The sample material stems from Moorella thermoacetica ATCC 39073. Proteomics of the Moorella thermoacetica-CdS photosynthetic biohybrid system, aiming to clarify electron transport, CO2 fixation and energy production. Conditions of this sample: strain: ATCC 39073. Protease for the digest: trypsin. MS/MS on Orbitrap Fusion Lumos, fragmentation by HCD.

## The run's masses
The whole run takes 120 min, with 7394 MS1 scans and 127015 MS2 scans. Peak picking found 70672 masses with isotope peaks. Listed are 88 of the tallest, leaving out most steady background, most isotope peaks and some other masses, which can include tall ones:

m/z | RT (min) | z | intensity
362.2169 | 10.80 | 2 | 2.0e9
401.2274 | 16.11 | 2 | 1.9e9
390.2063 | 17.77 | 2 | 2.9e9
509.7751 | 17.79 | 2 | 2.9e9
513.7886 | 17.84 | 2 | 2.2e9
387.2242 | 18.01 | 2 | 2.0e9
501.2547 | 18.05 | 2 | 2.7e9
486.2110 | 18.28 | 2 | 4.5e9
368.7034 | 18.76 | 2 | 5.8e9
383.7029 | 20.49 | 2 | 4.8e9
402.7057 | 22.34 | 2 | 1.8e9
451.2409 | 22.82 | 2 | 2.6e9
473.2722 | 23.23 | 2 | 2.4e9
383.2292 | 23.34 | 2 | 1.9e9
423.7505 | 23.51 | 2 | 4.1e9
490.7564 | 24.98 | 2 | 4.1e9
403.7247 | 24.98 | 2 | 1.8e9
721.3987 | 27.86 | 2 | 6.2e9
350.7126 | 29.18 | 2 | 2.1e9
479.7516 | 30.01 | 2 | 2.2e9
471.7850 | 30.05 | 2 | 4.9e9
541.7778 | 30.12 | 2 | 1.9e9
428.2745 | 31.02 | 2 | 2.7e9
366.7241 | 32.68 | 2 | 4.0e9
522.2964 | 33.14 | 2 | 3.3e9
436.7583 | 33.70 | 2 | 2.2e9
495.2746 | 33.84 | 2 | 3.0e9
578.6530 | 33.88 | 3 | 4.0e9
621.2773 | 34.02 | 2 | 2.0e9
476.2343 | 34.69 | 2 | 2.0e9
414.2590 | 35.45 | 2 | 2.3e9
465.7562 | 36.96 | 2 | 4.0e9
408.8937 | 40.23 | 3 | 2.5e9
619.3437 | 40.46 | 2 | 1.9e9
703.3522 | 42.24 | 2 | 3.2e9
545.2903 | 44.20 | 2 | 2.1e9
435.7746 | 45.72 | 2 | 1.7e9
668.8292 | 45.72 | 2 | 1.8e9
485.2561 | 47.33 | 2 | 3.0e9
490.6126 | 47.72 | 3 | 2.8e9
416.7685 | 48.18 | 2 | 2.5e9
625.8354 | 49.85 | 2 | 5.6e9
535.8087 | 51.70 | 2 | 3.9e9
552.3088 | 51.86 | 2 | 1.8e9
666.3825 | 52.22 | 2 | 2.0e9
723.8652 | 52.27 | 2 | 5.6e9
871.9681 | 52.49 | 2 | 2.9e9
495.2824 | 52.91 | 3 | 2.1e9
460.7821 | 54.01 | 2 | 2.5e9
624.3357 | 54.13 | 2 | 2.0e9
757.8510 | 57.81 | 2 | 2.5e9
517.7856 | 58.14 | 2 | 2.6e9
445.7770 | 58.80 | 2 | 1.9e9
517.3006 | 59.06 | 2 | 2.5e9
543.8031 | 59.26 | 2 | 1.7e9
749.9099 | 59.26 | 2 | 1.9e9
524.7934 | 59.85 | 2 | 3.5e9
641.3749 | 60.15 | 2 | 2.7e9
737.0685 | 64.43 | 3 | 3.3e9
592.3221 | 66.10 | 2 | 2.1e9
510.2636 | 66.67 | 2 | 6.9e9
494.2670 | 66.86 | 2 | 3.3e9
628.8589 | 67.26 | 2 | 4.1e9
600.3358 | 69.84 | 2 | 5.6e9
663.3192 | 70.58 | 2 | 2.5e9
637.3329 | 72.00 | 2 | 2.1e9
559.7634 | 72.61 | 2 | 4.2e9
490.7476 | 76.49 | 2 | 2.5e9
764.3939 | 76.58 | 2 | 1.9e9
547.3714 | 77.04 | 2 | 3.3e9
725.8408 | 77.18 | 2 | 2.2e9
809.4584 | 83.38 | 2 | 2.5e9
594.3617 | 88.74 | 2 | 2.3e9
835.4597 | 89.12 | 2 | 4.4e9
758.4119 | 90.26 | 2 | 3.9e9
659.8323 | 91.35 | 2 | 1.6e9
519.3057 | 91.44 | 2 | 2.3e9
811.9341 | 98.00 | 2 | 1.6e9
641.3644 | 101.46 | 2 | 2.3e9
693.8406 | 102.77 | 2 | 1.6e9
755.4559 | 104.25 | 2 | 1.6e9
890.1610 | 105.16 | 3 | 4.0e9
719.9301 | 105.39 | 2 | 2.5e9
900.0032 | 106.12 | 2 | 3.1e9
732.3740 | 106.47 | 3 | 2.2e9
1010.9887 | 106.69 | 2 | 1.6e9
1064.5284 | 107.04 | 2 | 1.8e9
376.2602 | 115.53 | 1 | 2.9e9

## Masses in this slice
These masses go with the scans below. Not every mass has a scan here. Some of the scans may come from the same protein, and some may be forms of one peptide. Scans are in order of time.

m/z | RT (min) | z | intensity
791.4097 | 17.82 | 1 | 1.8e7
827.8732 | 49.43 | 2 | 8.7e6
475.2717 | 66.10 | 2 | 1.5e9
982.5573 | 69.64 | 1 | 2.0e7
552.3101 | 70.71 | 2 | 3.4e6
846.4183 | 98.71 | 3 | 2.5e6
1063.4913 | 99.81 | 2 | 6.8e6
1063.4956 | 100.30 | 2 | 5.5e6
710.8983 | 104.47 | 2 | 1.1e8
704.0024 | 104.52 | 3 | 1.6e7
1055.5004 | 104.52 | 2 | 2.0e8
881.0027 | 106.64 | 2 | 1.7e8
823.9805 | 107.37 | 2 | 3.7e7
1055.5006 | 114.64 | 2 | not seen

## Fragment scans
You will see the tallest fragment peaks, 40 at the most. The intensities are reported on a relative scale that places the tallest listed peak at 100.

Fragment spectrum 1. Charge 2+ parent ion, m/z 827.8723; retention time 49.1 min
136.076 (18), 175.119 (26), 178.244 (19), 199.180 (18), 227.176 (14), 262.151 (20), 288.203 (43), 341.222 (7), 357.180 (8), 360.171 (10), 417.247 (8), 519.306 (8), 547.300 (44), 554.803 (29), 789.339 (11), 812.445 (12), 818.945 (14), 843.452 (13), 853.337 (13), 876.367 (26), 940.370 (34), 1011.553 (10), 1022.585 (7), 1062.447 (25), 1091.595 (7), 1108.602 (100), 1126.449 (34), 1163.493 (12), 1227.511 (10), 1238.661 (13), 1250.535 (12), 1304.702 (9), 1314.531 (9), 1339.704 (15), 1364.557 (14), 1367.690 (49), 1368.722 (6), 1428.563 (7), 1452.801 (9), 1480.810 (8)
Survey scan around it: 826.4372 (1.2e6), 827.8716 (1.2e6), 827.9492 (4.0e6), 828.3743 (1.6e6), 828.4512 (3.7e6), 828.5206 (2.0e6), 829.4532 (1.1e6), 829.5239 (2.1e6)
Proposed sequence: LLNSTWSAEEM(ox)DSR
ID confidence: 99%
Close rivals: none close
Source protein: Pyruvate:ferredoxin oxidoreductase (Moth_0064, Q2RMD6)
Peak assignments:
  175.119 y1
  199.180 a2
  227.176 b2
  262.151 y2
  341.222 b3
  789.339 y7-CH4SO
  853.337 y7
  876.367 y8-CH4SO
  940.370 y8
  1062.447 y9-CH4SO
  1126.449 y9
  1163.493 y10-CH4SO
  1250.535 y11-CH4SO
  1314.531 y11
  1428.563 y12

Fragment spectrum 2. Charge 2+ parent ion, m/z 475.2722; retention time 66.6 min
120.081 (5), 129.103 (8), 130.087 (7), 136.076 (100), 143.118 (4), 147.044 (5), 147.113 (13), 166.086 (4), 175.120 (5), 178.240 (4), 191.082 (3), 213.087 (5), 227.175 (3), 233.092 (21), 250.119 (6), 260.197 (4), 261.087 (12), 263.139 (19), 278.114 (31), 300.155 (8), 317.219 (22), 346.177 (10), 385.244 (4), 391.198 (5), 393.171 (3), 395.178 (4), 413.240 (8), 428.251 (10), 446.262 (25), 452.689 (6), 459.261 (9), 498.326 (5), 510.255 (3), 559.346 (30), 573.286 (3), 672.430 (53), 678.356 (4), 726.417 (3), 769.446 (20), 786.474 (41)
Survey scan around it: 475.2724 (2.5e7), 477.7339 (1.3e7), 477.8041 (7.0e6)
Proposed sequence: YNLLEGIK
ID confidence: 99%
Close rivals: none close
Source protein: Pyruvate:ferredoxin oxidoreductase (Moth_0064, Q2RMD6)
Peak assignments:
  129.103 y1-H2O
  130.087 y1-NH3
  136.076 imm(Y)
  147.113 y1
  227.175 int(LL)
  250.119 a2
  260.197 y2
  261.087 b2-NH3
  278.114 b2
  300.155 int(LEG)
  317.219 y3
  391.198 b3
  413.240 int(LLEG)
  428.251 y4-H2O
  446.262 y4
  559.346 y5
  672.430 y6
  769.446 y7-NH3
  786.474 y7

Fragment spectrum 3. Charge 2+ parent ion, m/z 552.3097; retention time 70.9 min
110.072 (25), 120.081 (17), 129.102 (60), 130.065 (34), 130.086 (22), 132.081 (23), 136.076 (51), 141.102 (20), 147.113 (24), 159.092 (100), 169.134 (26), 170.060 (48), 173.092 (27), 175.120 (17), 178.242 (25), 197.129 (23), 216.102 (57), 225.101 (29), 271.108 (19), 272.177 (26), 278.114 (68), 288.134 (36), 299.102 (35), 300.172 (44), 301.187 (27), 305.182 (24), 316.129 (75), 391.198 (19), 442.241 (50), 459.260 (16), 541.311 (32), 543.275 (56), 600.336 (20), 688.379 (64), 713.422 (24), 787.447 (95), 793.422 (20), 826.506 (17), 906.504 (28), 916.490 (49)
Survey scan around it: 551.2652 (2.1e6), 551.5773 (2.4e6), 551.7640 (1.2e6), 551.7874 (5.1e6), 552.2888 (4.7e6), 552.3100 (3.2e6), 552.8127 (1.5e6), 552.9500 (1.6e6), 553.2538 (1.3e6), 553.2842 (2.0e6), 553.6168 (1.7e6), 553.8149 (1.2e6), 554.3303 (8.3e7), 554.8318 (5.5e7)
Compared with scan 2, the neutral mass is about 154.08 Da heavier. The peaks in common include scan 2's b2 and b3. Moved by the same mass: that scan's y1 to 301.187 (y3 here), y4 to 600.336 (y6 here), y5 to 713.422 (y7 here), y6 to 826.506 (y8 here).
Proposed sequence: YNLLEGIKPG
ID confidence: 99%
Close rivals: none close
Source protein: Pyruvate:ferredoxin oxidoreductase (Moth_0064, Q2RMD6)
Peak assignments:
  136.076 imm(Y)
  173.092 y2
  278.114 b2
  301.187 y3
  391.198 b3
  600.336 y6
  713.422 y7
  826.506 y8

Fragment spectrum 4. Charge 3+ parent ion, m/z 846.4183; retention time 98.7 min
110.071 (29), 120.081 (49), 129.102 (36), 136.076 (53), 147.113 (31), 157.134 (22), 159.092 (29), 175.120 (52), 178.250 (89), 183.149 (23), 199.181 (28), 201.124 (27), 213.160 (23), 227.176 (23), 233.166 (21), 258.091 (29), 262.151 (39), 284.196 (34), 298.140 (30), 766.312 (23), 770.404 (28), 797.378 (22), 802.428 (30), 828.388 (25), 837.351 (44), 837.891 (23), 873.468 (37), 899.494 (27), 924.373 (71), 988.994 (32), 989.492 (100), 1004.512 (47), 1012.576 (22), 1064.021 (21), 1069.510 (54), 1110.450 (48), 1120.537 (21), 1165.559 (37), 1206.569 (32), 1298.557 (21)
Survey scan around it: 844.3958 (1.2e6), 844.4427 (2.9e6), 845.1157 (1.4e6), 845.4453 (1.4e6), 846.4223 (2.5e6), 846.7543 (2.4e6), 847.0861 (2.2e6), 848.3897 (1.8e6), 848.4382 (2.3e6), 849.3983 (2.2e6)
Proposed sequence: EGIKPGGIFLLNSTWSAEEMDSR
ID confidence: 90%
Close rivals: none close
Source protein: Pyruvate:ferredoxin oxidoreductase (Moth_0064, Q2RMD6)
Peak assignments:
  120.081 imm(F)
  159.092 imm(W)
  175.120 y1
  262.151 y2
  766.312 y6
  837.351 y7
  899.494 b9
  924.373 y8
  1012.576 b10
  1110.450 y9
  1298.557 y11

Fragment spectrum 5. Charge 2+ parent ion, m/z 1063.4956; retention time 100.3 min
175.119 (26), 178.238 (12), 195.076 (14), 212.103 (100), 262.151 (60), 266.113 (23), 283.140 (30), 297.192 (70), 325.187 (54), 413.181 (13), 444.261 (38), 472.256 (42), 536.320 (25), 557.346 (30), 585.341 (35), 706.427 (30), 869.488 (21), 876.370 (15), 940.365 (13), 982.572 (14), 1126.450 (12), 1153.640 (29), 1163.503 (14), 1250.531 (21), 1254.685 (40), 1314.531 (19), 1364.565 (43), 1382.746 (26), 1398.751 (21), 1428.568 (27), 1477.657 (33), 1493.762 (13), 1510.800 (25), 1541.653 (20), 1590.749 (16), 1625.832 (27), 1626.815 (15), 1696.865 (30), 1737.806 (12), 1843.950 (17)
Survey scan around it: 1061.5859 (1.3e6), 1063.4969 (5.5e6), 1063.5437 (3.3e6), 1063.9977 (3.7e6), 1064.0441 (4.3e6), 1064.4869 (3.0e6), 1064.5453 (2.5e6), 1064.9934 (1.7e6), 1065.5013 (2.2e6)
Relative to scan 1, the neutral mass is about 471.25 Da heavier. Shared peaks include scan 1's y1, y2, y8, y9, y11 and y12.
Proposed sequence: PGGIFLLNSTWSAEEM(ox)DSR
ID confidence: 99%
Close rivals: none close
Source protein: Pyruvate:ferredoxin oxidoreductase (Moth_0064, Q2RMD6)
Peak assignments:
  175.119 y1
  212.103 b3
  262.151 y2
  297.192 a4
  325.187 b4
  444.261 a5
  472.256 b5
  557.346 a6
  585.341 b6
  876.370 y8-CH4SO
  940.365 y8
  1126.450 y9
  1163.503 y10-CH4SO
  1250.531 y11-CH4SO
  1314.531 y11
  1364.565 y12-CH4SO
  1428.568 y12
  1477.657 y13-CH4SO
  1541.653 y13
  1590.749 y14-CH4SO
  1737.806 y15-CH4SO

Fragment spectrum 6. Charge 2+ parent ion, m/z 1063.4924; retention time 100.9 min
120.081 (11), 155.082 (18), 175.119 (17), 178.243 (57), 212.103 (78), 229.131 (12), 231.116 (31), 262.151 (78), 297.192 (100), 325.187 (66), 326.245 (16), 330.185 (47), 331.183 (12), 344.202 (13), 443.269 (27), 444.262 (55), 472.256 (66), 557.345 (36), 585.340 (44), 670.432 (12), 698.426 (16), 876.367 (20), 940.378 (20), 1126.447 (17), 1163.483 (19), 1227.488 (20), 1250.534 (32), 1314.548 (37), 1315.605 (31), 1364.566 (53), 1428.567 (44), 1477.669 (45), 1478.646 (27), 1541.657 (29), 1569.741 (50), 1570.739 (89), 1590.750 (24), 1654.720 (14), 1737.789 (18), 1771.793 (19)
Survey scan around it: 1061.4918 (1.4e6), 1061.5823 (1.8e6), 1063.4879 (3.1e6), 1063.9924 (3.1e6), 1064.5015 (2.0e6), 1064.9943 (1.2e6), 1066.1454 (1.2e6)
The same precursor as scan 5. The peaks in common include that scan's b4, b5, b6, y1, y2, y9, y12 and y13.
Proposed sequence: PGGIFLLNSTWSAEEM(ox)DSR
ID confidence: 99%
Close rivals: none close
Source protein: Pyruvate:ferredoxin oxidoreductase (Moth_0064, Q2RMD6)
Peak assignments:
  120.081 imm(F)
  155.082 b2
  175.119 y1
  212.103 b3
  262.151 y2
  297.192 a4
  325.187 b4
  444.262 a5
  472.256 b5
  557.345 a6
  585.340 b6
  670.432 a7
  698.426 b7
  876.367 y8-CH4SO
  1126.447 y9
  1227.488 y10
  1250.534 y11-CH4SO
  1364.566 y12-CH4SO
  1428.567 y12
  1541.657 y13
  1590.750 y14-CH4SO

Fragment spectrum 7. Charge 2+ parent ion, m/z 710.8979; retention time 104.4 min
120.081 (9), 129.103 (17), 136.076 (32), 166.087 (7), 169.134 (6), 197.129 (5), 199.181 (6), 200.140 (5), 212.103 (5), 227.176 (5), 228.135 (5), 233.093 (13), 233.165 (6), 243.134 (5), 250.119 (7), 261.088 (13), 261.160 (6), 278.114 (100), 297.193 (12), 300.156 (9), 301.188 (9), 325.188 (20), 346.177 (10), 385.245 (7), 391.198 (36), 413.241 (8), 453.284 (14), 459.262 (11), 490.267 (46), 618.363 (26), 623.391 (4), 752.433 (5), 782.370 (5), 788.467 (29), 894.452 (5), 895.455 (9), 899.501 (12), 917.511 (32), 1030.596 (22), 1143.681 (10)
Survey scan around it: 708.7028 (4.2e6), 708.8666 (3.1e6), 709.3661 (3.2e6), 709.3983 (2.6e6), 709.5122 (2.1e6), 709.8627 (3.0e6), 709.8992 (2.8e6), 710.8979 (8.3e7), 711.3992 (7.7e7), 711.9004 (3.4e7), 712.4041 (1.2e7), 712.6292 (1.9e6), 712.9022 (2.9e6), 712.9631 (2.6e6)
Relative to scan 3, this peptide measures about 317.18 Da heavier. Recurring here: that scan's b2 and b3. Moved by the same mass: that scan's y2 to 490.267 (y5 here), y3 to 618.363 (y6 here), y6 to 917.511 (y9 here), y7 to 1030.596 (y10 here), y8 to 1143.681 (y11 here).
Proposed sequence: YNLLEGIKPGGIF
ID confidence: 99%
Close rivals: none close
Source protein: Pyruvate:ferredoxin oxidoreductase (Moth_0064, Q2RMD6)
Peak assignments:
  120.081 imm(F)
  136.076 imm(Y)
  166.087 y1
  199.181 int(LL-CO)
  200.140 int(NL-CO)
  212.103 int(PGG)
  227.176 int(LL)
  228.135 int(NL)
  243.134 int(LE)
  250.119 a2
  261.088 b2-NH3
  261.160 y2-H2O
  278.114 b2
  300.156 int(LEG)
  325.188 int(PGGI)
  391.198 b3
  413.241 int(LLEG)
  459.262 y9(2+)
  490.267 y5
  618.363 y6
  788.467 y8
  899.501 y9-H2O
  917.511 y9
  1030.596 y10
  1143.681 y11

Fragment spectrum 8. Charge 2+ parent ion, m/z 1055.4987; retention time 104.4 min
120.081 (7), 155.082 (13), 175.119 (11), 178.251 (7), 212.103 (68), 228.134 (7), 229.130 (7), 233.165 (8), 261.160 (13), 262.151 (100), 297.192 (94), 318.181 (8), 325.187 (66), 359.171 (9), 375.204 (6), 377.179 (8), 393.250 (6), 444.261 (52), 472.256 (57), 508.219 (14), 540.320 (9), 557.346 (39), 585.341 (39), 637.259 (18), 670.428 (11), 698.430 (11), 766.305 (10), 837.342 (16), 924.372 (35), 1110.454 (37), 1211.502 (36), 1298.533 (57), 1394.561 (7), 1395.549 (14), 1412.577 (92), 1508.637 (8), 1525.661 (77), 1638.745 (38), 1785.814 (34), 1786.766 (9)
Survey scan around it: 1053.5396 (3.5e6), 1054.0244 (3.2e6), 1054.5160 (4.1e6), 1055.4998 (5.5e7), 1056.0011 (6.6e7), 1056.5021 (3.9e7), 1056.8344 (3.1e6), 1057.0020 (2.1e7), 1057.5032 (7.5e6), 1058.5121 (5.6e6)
Relative to scan 6, the neutral mass is about 15.99 Da lighter. The peaks in common include that scan's b2, b3, b4, b5, b6, b7, y1 and y2. Shifted by that mass: scan 6's y9 to 1110.454, y10 to 1211.502, y12 to 1412.577, y13 to 1525.661.
Proposed sequence: PGGIFLLNSTWSAEEMDSR
ID confidence: 99%
Close rivals: none close
Source protein: Pyruvate:ferredoxin oxidoreductase (Moth_0064, Q2RMD6)
Peak assignments:
  120.081 imm(F)
  155.082 b2
  175.119 y1
  212.103 b3
  228.134 int(LN)
  233.165 int(IF-CO)
  261.160 int(IF)
  262.151 y2
  297.192 a4
  318.181 int(GIF)
  325.187 b4
  359.171 y3-H2O
  375.204 int(GGIF)
  377.179 y3
  444.261 a5
  472.256 b5
  508.219 y4
  557.346 a6
  585.341 b6
  637.259 y5
  670.428 a7
  698.430 b7
  766.305 y6
  837.342 y7
  924.372 y8
  1110.454 y9
  1211.502 y10
  1298.533 y11
  1394.561 y12-H2O
  1395.549 y12-NH3
  1412.577 y12
  1508.637 y13-NH3
  1525.661 y13
  1638.745 y14
  1785.814 y15

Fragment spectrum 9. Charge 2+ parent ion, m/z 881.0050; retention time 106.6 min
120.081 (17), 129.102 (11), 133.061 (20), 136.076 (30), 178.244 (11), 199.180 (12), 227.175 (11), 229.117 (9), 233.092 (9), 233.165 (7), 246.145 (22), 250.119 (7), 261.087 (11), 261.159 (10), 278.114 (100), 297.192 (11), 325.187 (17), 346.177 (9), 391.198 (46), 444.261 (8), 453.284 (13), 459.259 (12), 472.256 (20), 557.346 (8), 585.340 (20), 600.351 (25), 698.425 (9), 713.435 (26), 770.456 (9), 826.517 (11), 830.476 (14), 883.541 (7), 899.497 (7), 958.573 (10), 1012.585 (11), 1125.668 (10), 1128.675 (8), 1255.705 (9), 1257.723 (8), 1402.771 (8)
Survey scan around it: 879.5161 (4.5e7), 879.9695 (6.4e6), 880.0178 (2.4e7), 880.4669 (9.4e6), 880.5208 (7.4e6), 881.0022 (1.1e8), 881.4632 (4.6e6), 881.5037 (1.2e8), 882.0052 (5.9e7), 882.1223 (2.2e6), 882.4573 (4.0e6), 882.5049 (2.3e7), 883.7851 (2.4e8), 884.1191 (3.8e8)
Against scan 7, the neutral mass is about 340.21 Da heavier. Shared peaks include that scan's b2 and b3. Shifted by that mass: scan 7's y5 to 830.476 (y8 here), y6 to 958.573 (y9 here), y8 to 1128.675 (y11 here), y9 to 1257.723 (y12 here).
Proposed sequence: YNLLEGIKPGGIFLLN
ID confidence: 99%
Close rivals: none close
Source protein: Pyruvate:ferredoxin oxidoreductase (Moth_0064, Q2RMD6)
Peak assignments:
  120.081 imm(F)
  133.061 y1
  136.076 imm(Y)
  199.180 int(LL-CO)
  227.175 int(LL)
  229.117 y2-NH3
  233.165 int(IF-CO)
  246.145 y2
  250.119 a2
  261.087 b2-NH3
  261.159 int(IF)
  278.114 b2
  325.187 int(PGGI)
  391.198 b3
  472.256 int(PGGIF)
  585.340 int(PGGIFL)
  830.476 y8
  958.573 y9
  1128.675 y11
  1255.705 b12
  1257.723 y12
  1402.771 b13

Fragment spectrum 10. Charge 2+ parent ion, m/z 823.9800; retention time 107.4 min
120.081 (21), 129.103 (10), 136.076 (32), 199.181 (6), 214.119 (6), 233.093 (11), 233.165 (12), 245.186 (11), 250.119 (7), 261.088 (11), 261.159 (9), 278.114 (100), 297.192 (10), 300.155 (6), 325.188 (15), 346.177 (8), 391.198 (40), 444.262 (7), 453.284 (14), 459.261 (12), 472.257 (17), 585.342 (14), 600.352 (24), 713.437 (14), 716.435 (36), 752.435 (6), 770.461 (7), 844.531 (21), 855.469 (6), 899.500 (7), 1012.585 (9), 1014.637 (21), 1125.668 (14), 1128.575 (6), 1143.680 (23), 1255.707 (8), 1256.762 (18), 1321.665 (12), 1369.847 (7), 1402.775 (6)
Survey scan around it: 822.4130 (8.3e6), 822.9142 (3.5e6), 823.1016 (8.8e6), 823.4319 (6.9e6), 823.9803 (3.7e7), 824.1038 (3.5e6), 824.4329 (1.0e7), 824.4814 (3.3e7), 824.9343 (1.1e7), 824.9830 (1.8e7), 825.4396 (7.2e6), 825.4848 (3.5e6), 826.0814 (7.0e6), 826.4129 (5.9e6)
Compared with scan 9, this peptide measures about 114.05 Da lighter. Recurring here: that scan's b2, b3, b12 and b13. Shifted by that mass: scan 9's y8 to 716.435 (y7 here), y9 to 844.531 (y8 here), y11 to 1014.637 (y10 here), y12 to 1143.680 (y11 here).
Proposed sequence: YNLLEGIKPGGIFLL
ID confidence: 99%
Close rivals: none close
Source protein: Pyruvate:ferredoxin oxidoreductase (Moth_0064, Q2RMD6)
Peak assignments:
  120.081 imm(F)
  136.076 imm(Y)
  233.165 int(IF-CO)
  245.186 y2
  250.119 a2
  261.088 b2-NH3
  261.159 int(IF)
  278.114 b2
  300.155 int(LEG)
  325.188 int(PGGI)
  391.198 b3
  472.257 int(PGGIF)
  585.342 int(PGGIFL)
  716.435 y7
  844.531 y8
  1014.637 y10
  1125.668 y11-H2O
  1143.680 y11
  1255.707 b12
  1256.762 y12
  1369.847 y13
  1402.775 b13

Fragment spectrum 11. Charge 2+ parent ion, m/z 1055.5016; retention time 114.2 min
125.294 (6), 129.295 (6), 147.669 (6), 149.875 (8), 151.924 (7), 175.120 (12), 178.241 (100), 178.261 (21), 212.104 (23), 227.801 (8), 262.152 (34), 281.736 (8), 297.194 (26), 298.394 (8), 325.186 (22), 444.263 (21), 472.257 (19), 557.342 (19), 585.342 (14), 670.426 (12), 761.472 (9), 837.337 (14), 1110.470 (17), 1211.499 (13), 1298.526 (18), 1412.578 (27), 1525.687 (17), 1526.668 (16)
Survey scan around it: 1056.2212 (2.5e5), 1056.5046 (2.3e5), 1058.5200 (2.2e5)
Same precursor as scan 8, but 10 min later. Recurring here: that scan's y1, y2, y7, y9, y10, y11, y12 and y13.
Proposed sequence: PGGIFLLNSTWSAEEMDSR
ID confidence: 99%
Close rivals: none close
Source protein: Pyruvate:ferredoxin oxidoreductase (Moth_0064, Q2RMD6)
Peak assignments:
  175.120 y1
  212.104 b3
  262.152 y2
  297.194 a4
  325.186 b4
  444.263 a5
  472.257 b5
  585.342 b6
  837.337 y7
  1110.470 y9
  1211.499 y10
  1298.526 y11
  1412.578 y12
  1525.687 y13

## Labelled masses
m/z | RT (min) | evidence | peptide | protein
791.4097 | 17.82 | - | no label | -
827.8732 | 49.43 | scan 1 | LLNSTWSAEEM(ox)DSR | Moth_0064
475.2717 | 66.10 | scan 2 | YNLLEGIK | Moth_0064
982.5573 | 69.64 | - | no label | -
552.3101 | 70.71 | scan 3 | YNLLEGIKPG | Moth_0064
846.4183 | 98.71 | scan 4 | EGIKPGGIFLLNSTWSAEEMDSR | Moth_0064
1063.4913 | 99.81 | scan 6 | PGGIFLLNSTWSAEEM(ox)DSR | Moth_0064
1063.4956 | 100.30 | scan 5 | PGGIFLLNSTWSAEEM(ox)DSR | Moth_0064
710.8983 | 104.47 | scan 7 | YNLLEGIKPGGIF | Moth_0064
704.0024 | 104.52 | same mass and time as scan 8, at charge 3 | PGGIFLLNSTWSAEEMDSR | Moth_0064
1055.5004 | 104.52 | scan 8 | PGGIFLLNSTWSAEEMDSR | Moth_0064
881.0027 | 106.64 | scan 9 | YNLLEGIKPGGIFLLN | Moth_0064
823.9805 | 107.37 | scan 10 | YNLLEGIKPGGIFLL | Moth_0064
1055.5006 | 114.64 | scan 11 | PGGIFLLNSTWSAEEMDSR | Moth_0064

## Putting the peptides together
- Scans 1, 2, 3, 4, 5, 6, 7, 8, 9, 10 and 11: 8 peptides of Pyruvate:ferredoxin oxidoreductase (Moth_0064, Q2RMD6). These scans cover residues 495-521 of its 1171 residues.